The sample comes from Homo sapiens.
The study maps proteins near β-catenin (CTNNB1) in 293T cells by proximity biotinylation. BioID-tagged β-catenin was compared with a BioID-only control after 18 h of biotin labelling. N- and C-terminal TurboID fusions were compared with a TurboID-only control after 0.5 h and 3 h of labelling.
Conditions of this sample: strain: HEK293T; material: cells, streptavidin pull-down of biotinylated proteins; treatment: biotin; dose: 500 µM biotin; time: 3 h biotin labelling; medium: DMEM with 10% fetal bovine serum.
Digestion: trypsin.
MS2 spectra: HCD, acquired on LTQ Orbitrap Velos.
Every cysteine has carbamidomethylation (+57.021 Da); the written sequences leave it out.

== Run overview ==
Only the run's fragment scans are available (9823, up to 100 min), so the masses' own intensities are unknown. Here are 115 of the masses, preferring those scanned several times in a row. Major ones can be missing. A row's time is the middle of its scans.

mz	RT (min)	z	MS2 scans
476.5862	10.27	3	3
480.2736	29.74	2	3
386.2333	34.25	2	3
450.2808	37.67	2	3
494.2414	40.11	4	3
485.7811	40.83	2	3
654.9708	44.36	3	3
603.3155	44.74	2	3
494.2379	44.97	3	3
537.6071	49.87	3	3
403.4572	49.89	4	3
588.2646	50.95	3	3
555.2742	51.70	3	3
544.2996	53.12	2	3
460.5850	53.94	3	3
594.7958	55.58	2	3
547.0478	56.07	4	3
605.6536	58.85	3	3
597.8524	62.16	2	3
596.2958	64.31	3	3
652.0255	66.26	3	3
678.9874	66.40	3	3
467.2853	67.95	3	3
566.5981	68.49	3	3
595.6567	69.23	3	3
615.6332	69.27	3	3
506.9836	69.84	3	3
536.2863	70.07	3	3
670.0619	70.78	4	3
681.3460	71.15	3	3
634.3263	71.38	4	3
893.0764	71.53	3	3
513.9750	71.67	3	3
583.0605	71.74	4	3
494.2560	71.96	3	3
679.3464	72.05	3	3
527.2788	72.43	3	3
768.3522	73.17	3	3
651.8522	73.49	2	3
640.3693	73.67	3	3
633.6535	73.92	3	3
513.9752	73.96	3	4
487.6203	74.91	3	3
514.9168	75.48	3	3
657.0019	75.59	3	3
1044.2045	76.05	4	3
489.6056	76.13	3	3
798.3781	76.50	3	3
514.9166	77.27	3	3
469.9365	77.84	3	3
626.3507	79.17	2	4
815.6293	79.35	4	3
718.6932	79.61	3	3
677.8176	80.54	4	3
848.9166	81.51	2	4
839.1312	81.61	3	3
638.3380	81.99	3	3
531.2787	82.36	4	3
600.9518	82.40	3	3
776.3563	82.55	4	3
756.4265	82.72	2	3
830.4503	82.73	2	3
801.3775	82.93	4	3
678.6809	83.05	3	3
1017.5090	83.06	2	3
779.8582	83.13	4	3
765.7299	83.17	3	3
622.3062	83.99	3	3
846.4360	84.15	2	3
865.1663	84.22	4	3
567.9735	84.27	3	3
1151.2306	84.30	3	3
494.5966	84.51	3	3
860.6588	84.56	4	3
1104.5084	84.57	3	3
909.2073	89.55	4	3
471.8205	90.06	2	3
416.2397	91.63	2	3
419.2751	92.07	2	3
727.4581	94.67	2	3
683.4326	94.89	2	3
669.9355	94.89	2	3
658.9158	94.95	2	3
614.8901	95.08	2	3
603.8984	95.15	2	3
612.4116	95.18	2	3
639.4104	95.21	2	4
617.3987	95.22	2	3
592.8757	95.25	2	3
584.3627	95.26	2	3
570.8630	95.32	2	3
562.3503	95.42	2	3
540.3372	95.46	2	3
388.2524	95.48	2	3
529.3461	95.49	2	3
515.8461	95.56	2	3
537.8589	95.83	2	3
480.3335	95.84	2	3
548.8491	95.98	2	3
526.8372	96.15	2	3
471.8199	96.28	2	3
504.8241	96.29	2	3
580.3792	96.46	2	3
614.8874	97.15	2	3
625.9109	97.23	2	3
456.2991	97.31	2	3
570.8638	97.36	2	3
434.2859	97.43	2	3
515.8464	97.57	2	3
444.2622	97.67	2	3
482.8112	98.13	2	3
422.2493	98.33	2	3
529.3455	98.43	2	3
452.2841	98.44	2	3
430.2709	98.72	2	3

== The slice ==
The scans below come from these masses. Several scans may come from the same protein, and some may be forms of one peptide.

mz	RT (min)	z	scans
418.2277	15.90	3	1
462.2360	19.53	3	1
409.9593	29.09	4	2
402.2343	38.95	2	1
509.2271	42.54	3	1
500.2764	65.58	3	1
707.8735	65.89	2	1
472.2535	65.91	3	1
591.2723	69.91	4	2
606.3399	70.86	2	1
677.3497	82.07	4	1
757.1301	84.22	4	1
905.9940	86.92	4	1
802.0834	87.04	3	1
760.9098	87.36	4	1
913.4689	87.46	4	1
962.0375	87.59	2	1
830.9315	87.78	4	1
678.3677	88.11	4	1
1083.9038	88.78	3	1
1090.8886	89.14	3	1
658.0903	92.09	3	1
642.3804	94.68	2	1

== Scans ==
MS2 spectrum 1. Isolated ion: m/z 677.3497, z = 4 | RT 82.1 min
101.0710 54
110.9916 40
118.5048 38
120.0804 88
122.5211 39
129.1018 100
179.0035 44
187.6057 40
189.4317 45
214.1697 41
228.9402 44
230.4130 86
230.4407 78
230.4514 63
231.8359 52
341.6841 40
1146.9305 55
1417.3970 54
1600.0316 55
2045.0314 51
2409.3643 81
Assignments: no ion series assigned
Leading candidate: no reliable match

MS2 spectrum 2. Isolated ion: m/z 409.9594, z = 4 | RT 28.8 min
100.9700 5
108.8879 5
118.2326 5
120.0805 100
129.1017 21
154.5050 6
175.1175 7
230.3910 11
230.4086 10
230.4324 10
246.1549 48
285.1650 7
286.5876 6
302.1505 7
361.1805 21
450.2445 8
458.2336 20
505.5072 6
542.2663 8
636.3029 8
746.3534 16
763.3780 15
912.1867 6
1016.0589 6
Assignments: 175.1175 [y1], 246.1549 [y2], 361.1805 [y3], 458.2336 [y4], 285.1650 [b2], 542.2663 [b4], 746.3534 [b6], 120.0805 [imm(F)]
Leading candidate: RQQEGFKGTFPDAR, confident, 99%

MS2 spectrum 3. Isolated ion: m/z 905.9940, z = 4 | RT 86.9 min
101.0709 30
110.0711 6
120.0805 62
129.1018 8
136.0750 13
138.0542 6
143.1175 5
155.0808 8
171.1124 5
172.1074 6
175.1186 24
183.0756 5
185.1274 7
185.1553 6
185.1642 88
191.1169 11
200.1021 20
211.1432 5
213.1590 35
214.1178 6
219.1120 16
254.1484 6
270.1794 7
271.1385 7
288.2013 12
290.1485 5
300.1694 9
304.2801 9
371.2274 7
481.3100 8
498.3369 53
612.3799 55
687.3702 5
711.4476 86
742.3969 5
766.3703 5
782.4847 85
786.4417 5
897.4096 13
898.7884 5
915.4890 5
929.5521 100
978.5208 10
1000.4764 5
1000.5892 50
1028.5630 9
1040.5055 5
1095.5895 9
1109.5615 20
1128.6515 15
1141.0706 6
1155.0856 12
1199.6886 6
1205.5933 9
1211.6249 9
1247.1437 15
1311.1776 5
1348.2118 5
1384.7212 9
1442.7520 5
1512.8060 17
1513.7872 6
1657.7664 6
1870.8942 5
Assignments: 175.1186 [y1], 288.2013 [y2], 498.3369 [y4], 612.3799 [y5], 711.4476 [y6], 782.4847 [y7], 929.5521 [y8], 1000.5892 [y9], 1128.6515 [y10], 1199.6886 [y11], 213.1590 [b2], 270.1794 [b3], 371.2274 [b4], 742.3969 [b7], 978.5208 [b9], 1109.5615 [b10], 1155.0856 [b22++], 1211.6249 [b23++], 1247.1437 [b24++], 1311.1776 [b25++], 481.3100 [y4-NH3], 185.1642 [a2], 143.1175 [IG-CO internal], 155.0808 [PG internal], 171.1124 [IG internal], 172.1074 [AQ-CO internal], 185.1274 [AL internal], 191.1169 [AF-CO internal], 200.1021 [AQ internal], 211.1432 [PL internal], 214.1178 [VN internal], 219.1120 [AF internal], 271.1385 [AQA internal], 290.1485 [AFA internal], 101.0709 [imm(Q)], 110.0711 [imm(H)], 120.0805 [imm(F)]
Leading candidate: VIGTLEEVHMPQNGINHPGITALAQAFAVNPLLR, fairly confident, 90%

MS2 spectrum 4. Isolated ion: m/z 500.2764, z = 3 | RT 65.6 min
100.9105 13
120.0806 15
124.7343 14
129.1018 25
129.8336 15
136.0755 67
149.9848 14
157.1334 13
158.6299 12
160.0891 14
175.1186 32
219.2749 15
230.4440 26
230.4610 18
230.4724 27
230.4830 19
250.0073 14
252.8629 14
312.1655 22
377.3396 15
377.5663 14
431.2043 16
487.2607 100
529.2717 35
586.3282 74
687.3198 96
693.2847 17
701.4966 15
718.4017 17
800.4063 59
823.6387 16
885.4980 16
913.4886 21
Assignments: 175.1186 [y1], 487.2607 [y5], 586.3282 [y6], 687.3198 [b6], 800.4063 [b7], 913.4886 [b8], 312.1655 [y3-NH3], 885.4980 [a8]
Leading candidate: MRNGIDILVGTPGR, fairly confident, 90%

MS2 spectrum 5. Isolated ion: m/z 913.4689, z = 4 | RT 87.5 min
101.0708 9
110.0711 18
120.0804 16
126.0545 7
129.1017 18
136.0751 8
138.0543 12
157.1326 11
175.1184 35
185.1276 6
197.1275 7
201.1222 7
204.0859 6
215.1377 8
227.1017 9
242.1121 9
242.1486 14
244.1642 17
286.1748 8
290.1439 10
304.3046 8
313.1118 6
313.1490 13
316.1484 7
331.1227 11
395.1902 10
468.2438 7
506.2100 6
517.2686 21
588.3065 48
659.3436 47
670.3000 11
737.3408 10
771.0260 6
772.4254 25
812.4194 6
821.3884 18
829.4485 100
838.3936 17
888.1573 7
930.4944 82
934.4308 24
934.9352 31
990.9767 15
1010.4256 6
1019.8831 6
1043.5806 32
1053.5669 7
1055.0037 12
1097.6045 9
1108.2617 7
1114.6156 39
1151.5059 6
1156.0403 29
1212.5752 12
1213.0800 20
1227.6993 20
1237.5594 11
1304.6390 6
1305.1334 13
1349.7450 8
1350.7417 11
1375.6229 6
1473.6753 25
Assignments: 175.1184 [y1], 290.1439 [y2], 517.2686 [y4], 588.3065 [y5], 659.3436 [y6], 772.4254 [y7], 829.4485 [y8], 930.4944 [y9], 1043.5806 [y10], 1114.6156 [y11], 1227.6993 [y12], 506.2100 [b4], 1010.4256 [b8], 1237.5594 [b10], 1473.6753 [b12], 737.3408 [b12++], 821.3884 [b14++], 934.4308 [b16++], 990.9767 [b17++], 1055.0037 [b18++], 1156.0403 [b20++], 771.0260 [b20+++], 1212.5752 [b21++], 1304.6390 [b23++], 812.4194 [y8-NH3], 157.1326 [IA-CO internal], 185.1276 [IA internal], 197.1275 [VP internal], 215.1377 [IT internal], 227.1017 [PE internal], 242.1486 [LQ internal], 286.1748 [AIT internal], 313.1118 [QSD-H2O internal], 316.1484 [SDI internal], 331.1227 [QSD internal], 395.1902 [PAPE internal], 468.2438 [PELQ internal], 670.3000 [PELQSD internal], 101.0708 [imm(Q)], 110.0711 [imm(H)], 120.0804 [imm(F)], 934.9352 [b16++ isotope], 1213.0800 [b21++ isotope], 1305.1334 [b23++ isotope]
Leading candidate: KMMDEFEVNIHVPAPELQSDIIAITGLAANLDR, confident, 99%

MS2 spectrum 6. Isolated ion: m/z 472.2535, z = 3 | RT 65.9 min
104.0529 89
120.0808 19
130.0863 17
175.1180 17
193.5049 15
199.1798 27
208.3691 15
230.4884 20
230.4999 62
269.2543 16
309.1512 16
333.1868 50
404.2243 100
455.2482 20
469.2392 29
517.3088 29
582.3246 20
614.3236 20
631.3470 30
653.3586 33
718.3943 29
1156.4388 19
Assignments: 175.1180 [y1], 333.1868 [y3], 404.2243 [y4], 517.3088 [y5], 631.3470 [y6], 582.3246 [b7], 653.3586 [b8], 614.3236 [y6-NH3], 469.2392 [PAASAA internal], 104.0529 [imm(M)]
Leading candidate: IPAASAAAMNLASAR, confident, 99%

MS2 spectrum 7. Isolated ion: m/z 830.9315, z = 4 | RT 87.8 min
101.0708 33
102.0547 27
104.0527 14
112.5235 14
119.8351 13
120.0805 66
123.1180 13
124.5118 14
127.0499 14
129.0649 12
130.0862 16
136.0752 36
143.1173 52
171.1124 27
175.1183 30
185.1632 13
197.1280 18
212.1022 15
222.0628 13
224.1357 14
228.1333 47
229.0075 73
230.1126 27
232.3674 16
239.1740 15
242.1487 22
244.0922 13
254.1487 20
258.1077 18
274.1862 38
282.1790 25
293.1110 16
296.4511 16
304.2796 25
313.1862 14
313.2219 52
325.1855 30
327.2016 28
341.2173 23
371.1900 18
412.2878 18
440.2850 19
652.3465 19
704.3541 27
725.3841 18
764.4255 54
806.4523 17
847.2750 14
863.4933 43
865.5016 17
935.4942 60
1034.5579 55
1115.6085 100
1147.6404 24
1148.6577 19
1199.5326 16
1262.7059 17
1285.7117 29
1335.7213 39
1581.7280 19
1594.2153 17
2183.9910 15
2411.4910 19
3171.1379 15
Assignments: 175.1183 [y1], 806.4523 [y7], 935.4942 [y8], 1034.5579 [y9], 1147.6404 [y10], 1335.7213 [y12], 171.1124 [b2], 228.1333 [b3], 341.2173 [b4], 440.2850 [b5], 143.1173 [a2], 313.2219 [a4], 412.2878 [a5], 371.1900 [QEL internal], 101.0708 [imm(Q)], 102.0547 [imm(E)], 104.0527 [imm(M)], 136.0752 [imm(Y)]
Leading candidate: GLGLVYELGNEQDQQELVSTLVETLMTGKR, fairly confident, 90%

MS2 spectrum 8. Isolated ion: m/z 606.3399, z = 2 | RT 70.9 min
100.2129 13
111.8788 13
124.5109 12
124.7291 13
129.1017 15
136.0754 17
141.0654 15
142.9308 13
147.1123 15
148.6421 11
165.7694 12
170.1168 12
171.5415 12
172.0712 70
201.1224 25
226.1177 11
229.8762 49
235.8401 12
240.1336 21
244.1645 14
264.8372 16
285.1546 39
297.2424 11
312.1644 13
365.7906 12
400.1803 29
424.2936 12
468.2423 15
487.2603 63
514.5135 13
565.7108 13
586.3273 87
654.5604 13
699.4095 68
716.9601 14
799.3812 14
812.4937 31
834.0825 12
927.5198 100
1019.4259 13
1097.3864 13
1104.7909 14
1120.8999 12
Against scan 4, the neutral mass is about 287.14 Da lighter. Recurring here: scan 4's y5 and y6. Shifted by that mass: that scan's b6 to 400.1803 (b4 here).
Assignments: 487.2603 [y5], 586.3273 [y6], 699.4095 [y7], 812.4937 [y8], 927.5198 [y9], 172.0712 [b2], 285.1546 [b3], 400.1803 [b4], 312.1644 [y3-NH3]
Leading candidate: NGIDILVGTPGR, confident, 99%

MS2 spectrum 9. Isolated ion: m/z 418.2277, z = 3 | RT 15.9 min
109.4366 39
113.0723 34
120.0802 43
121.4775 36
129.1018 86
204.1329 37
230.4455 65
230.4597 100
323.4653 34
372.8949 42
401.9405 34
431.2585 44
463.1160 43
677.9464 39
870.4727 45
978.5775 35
Assignments: 204.1329 [y2], 431.2585 [y4], 129.1018 [b2++], 120.0802 [imm(F)]
Leading candidate: KKFMGTELNGK, fairly confident, 90%

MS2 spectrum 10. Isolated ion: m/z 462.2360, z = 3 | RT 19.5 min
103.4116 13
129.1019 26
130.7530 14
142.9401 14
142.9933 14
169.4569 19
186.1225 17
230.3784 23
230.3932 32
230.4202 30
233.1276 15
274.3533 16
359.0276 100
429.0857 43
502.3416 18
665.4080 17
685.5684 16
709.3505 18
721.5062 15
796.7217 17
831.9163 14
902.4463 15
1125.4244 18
Assignments: 709.3505 [y6], 186.1225 [b3++], 902.4463 [b8], 129.1019 [y1-H2O]
Leading candidate: IRTSSMPEQAHK, fairly confident, 90%

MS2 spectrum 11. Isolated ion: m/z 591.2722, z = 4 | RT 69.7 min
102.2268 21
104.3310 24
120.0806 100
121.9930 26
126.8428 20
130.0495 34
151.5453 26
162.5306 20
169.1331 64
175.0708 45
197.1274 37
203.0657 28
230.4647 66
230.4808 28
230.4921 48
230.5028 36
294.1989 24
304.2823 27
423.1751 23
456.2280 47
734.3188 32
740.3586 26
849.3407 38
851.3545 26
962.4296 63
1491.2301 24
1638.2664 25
Assignments: 456.2280 [y4], 734.3188 [y6], 849.3407 [y7], 962.4296 [y8], 203.0657 [b2], 175.0708 [a2], 120.0806 [imm(F)]
Leading candidate: DSFDDRGPSLNPVLDYDHGSR, fairly confident, 90%

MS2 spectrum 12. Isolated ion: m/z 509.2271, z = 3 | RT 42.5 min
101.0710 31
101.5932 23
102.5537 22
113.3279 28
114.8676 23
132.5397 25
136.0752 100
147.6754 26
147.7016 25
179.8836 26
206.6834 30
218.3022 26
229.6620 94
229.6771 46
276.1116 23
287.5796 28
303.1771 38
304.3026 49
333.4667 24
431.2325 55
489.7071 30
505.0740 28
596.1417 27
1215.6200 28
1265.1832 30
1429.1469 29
Assignments: 489.7071 [y9++]
Leading candidate: AAAGEFADDPCSSVK via the M+1 peak, tentative, 55%

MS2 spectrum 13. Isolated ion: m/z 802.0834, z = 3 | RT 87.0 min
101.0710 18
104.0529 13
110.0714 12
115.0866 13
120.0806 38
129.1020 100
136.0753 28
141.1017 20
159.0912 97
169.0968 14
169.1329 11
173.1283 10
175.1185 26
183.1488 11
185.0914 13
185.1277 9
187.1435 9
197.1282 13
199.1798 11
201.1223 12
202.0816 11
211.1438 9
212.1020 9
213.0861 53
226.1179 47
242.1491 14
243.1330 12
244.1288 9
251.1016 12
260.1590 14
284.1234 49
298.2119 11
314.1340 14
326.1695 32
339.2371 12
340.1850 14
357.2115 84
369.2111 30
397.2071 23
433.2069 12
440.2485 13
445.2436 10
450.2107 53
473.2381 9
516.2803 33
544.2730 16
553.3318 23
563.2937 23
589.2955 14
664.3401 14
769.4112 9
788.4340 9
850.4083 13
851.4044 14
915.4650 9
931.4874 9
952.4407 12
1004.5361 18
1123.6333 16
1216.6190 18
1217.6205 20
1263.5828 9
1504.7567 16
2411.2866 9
Assignments: 260.1590 [y2], 357.2115 [y3], 1004.5361 [y17++], 169.0968 [b2], 284.1234 [b3], 397.2071 [b4], 544.2730 [b5], 242.1491 [y2-H2O], 243.1330 [y2-NH3], 340.1850 [y3-NH3], 141.1017 [a2], 369.2111 [a4], 516.2803 [a5], 314.1340 [PTD internal], 326.1695 [PDL internal], 339.2371 [KLP internal], 440.2485 [PVDK internal], 473.2381 [PDLF internal], 553.3318 [PVDKL internal], 589.2955 [PTDFK internal], 101.0710 [imm(Q)], 120.0806 [imm(F)]
Leading candidate: APDLFPTDFKFDTPVDKLPQL, fairly confident, 90%

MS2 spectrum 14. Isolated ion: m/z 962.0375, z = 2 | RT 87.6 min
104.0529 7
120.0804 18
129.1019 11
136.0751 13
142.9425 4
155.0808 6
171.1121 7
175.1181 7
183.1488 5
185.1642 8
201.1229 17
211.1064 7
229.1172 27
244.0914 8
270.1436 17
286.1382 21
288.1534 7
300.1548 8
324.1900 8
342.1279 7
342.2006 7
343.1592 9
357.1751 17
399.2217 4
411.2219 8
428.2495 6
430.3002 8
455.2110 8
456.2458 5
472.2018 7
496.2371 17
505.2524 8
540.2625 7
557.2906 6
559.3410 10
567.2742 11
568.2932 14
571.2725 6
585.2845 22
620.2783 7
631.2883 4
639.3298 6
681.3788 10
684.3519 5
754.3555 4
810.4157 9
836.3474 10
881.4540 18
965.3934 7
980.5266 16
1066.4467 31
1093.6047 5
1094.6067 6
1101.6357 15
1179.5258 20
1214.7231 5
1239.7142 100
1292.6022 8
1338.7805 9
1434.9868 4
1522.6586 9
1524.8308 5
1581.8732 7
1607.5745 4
Assignments: 430.3002 [y4], 559.3410 [y5], 1239.7142 [y11], 1338.7805 [y12], 1524.8308 [y14], 1581.8732 [y15], 229.1172 [b2], 342.2006 [b3], 399.2217 [b4], 585.2845 [b6], 684.3519 [b7], 129.1019 [y1-H2O], 211.1064 [b2-H2O], 324.1900 [b3-H2O], 496.2371 [b5-H2O], 567.2742 [b6-H2O], 201.1229 [a2], 557.2906 [a6], 244.0914 [GDA internal], 286.1382 [LGD internal], 300.1548 [EAV internal], 342.1279 [PDE internal], 343.1592 [GDAV internal], 357.1751 [LGDA internal], 455.2110 [PDEI internal], 568.2932 [PDEIL internal], 681.3788 [PDEILI internal]
Leading candidate: EVLGDAVPDEILIEAVLK, fairly confident, 90%

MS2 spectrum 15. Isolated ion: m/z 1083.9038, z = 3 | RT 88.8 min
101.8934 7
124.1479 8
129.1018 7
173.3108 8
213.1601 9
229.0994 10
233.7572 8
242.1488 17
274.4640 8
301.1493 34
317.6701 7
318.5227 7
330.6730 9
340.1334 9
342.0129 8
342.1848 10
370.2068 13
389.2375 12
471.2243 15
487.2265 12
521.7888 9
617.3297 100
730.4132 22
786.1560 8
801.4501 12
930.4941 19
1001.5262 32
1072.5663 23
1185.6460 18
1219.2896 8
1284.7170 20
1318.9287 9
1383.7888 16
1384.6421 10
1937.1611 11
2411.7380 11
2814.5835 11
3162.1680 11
Assignments: 389.2375 [y3], 617.3297 [y5], 730.4132 [y6], 801.4501 [y7], 930.4941 [y8], 1001.5262 [y9], 1072.5663 [y10], 1185.6460 [y11], 1284.7170 [y12], 1383.7888 [y13], 301.1493 [b3], 487.2265 [b4], 1384.6421 [b13], 129.1018 [y1-H2O], 213.1601 [LV internal], 229.0994 [PM internal], 242.1488 [QI internal], 342.1848 [LPM internal], 370.2068 [LQQ internal], 471.2243 [PMLE internal]
Leading candidate: NSVWTQDGPSAQILQQLVVLAAEALPMLEK, fairly confident, 90%

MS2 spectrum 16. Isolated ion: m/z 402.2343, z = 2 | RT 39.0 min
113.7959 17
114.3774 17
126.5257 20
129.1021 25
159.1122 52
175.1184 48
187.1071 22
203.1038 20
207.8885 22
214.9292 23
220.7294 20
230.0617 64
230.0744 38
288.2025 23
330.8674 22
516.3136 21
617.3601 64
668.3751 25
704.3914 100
Assignments: 175.1184 [y1], 288.2025 [y2], 516.3136 [y4], 617.3601 [y5], 704.3914 [y6], 187.1071 [b2], 159.1122 [a2]
Leading candidate: VSTDLLR, confident, 99%

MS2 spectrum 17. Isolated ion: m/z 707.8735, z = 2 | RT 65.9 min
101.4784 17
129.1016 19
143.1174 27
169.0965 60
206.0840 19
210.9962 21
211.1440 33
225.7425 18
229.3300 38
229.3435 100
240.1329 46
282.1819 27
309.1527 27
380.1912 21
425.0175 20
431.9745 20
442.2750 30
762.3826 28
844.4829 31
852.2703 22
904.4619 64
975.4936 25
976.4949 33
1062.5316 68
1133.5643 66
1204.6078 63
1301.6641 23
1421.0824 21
Assignments: 762.3826 [y7], 904.4619 [y9], 975.4936 [y10], 1062.5316 [y11], 1133.5643 [y12], 1204.6078 [y13], 1301.6641 [y14], 211.1440 [b2], 282.1819 [b3], 169.0965 [PA internal], 240.1329 [PAA internal]
Leading candidate: IPAASAAAMNLASAR, confident, 99%

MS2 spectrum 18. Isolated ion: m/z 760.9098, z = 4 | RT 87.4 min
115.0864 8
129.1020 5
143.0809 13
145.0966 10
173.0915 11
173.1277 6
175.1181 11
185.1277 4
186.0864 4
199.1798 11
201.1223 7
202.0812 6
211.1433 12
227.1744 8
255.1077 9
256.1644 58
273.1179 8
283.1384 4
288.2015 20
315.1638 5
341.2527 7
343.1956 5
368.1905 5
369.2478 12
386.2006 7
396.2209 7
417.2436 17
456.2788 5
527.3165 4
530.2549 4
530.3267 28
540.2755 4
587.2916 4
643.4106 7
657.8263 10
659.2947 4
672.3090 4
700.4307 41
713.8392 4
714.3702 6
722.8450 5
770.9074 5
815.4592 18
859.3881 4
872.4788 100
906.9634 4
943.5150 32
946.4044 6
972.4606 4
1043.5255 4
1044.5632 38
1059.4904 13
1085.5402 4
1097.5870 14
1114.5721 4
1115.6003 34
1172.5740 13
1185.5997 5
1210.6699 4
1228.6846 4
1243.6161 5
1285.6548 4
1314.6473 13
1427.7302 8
Assignments: 175.1181 [y1], 288.2015 [y2], 417.2436 [y3], 530.3267 [y4], 643.4106 [y5], 700.4307 [y6], 815.4592 [y7], 872.4788 [y8], 943.5150 [y9], 1044.5632 [y10], 1115.6003 [y11], 1228.6846 [y12], 143.0809 [b2], 256.1644 [b3], 369.2478 [b4], 456.2788 [b5], 527.3165 [b6], 1043.5255 [b11], 1114.5721 [b12], 1185.5997 [b13], 1314.6473 [b14], 657.8263 [b14++], 1427.7302 [b15], 714.3702 [b15++], 770.9074 [b16++], 906.9634 [b19++], 1097.5870 [y11-H2O], 1210.6699 [y12-H2O], 115.0864 [a2], 341.2527 [a4], 145.0966 [AT-CO internal], 173.0915 [AT internal], 173.1277 [IS-CO internal], 185.1277 [AI internal], 186.0864 [AN internal], 199.1798 [II-CO internal], 201.1223 [IS internal], 202.0812 [NS internal], 227.1744 [II internal], 255.1077 [ANS-H2O internal], 273.1179 [ANS internal], 315.1638 [NSL internal], 386.2006 [IANS internal]
Leading candidate: AAIISAEGDSKAAELIANSLATAGDGLIELR, confident, 99%

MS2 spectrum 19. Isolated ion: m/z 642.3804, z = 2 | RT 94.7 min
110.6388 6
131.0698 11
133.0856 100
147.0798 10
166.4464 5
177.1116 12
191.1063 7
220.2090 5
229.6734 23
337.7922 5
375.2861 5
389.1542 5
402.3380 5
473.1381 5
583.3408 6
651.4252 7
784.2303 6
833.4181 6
Assignments: no ion series assigned
Leading candidate: not identified

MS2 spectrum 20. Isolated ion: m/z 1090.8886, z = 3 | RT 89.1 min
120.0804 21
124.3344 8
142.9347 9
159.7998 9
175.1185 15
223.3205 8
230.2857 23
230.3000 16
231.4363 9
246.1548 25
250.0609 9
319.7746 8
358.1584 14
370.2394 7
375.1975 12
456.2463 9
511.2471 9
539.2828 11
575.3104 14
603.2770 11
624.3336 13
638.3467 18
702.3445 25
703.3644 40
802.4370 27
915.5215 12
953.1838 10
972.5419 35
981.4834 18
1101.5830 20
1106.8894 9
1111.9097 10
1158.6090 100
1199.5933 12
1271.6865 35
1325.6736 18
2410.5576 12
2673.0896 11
Assignments: 175.1185 [y1], 246.1548 [y2], 375.1975 [y3], 575.3104 [y5], 703.3644 [y6], 802.4370 [y7], 915.5215 [y8], 972.5419 [y9], 1101.5830 [y10], 1158.6090 [y11], 1271.6865 [y12], 456.2463 [b5], 603.2770 [b6], 702.3445 [b7], 1325.6736 [b13], 539.2828 [b6-CH4SO], 638.3467 [b7-CH4SO], 358.1584 [LED internal], 511.2471 [PNVEA internal], 624.3336 [PNVEAI internal], 120.0804 [imm(F)]
Leading candidate: GGELVM(ox)VPNVEAILEDFAVLGEGLVQTVEAR, confident, 99%

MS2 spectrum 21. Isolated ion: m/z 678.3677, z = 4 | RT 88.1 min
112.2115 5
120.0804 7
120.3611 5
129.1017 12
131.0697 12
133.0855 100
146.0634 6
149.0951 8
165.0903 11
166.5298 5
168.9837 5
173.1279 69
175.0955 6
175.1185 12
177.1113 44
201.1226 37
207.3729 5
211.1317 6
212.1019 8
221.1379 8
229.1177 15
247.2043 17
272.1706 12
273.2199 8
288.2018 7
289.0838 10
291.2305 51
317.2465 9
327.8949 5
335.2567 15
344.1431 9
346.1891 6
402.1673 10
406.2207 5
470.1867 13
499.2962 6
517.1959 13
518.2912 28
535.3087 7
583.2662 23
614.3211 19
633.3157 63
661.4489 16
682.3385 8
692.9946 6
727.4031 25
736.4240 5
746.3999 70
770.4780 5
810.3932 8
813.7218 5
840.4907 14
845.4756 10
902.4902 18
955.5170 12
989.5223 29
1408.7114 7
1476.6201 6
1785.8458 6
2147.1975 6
Assignments: 175.1185 [y1], 288.2018 [y2], 518.2912 [y4], 633.3157 [y5], 746.3999 [y6], 845.4756 [y7], 902.4902 [y8], 989.5223 [y9], 201.1226 [b2], 173.1279 [a2], 470.1867 [PNEE internal], 583.2662 [PNEEI internal], 682.3385 [PNEEIV internal]
Leading candidate: SLPNEEIVQKIEEVLSGVLDTELR, fairly confident, 90%

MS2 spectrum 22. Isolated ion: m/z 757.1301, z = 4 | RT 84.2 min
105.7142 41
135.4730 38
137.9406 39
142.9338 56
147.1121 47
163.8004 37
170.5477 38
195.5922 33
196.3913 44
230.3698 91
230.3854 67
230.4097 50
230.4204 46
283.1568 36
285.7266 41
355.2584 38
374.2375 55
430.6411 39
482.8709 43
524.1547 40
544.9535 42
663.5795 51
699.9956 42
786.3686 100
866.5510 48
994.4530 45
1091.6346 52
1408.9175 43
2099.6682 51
Assignments: no ion series assigned
Leading candidate: no peptide assigned

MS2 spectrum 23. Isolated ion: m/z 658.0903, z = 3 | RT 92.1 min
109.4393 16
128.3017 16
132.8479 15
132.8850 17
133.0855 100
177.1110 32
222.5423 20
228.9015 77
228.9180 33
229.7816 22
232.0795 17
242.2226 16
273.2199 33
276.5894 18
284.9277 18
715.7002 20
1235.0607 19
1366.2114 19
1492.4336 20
Assignments: no ion series assigned
Leading candidate: unassigned

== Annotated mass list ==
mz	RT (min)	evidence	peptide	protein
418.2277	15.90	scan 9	KKFMGTELNGK	PHGDH
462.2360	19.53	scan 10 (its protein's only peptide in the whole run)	IRTSSMPEQAHK	LONP2 (rests on one peptide)
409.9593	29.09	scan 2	RQQEGFKGTFPDAR	NONO
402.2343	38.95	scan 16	VSTDLLR	PGAM5
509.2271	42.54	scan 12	AAAGEFADDPCSSVK via the M+1 peak (uncertain)	CTNNA1, if the peptide is right
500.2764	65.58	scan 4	MRNGIDILVGTPGR	DDX21
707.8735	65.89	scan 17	IPAASAAAMNLASAR	SRRM2
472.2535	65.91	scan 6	IPAASAAAMNLASAR	SRRM2
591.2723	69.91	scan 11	DSFDDRGPSLNPVLDYDHGSR	MATR3
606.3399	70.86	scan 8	NGIDILVGTPGR	DDX21 (or a close relative)
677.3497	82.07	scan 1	not assigned	-
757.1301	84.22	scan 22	not assigned	-
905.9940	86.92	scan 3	VIGTLEEVHMPQNGINHPGITALAQAFAVNPLLR	RANGAP1
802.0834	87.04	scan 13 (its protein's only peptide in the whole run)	APDLFPTDFKFDTPVDKLPQL	GTF2B (rests on one peptide)
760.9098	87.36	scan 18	AAIISAEGDSKAAELIANSLATAGDGLIELR	PHB1
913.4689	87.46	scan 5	KMMDEFEVNIHVPAPELQSDIIAITGLAANLDR	HDLBP
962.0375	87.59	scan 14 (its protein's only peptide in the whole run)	EVLGDAVPDEILIEAVLK	HBS1L (rests on one peptide)
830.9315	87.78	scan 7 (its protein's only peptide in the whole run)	GLGLVYELGNEQDQQELVSTLVETLMTGKR	ECPAS (rests on one peptide)
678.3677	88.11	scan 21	SLPNEEIVQKIEEVLSGVLDTELR	SON
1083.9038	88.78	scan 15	NSVWTQDGPSAQILQQLVVLAAEALPMLEK	NOL6
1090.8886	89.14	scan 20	GGELVM(ox)VPNVEAILEDFAVLGEGLVQTVEAR	NOL6
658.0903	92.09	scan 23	not assigned	-
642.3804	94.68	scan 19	not assigned	-

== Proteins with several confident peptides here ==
- Scans 4 and 8: 2 peptides of Nucleolar RNA helicase 2 (DDX21, Q9NR30). These scans cover residues 305-318 of its 783 residues. 1 of the peptides could also come from a close relative.
- Scans 15 and 20: 2 peptides of Nucleolar protein 6 (NOL6, Q9H6R4). These scans cover residues 957-986 and 1110-1140 of its 1146 residues.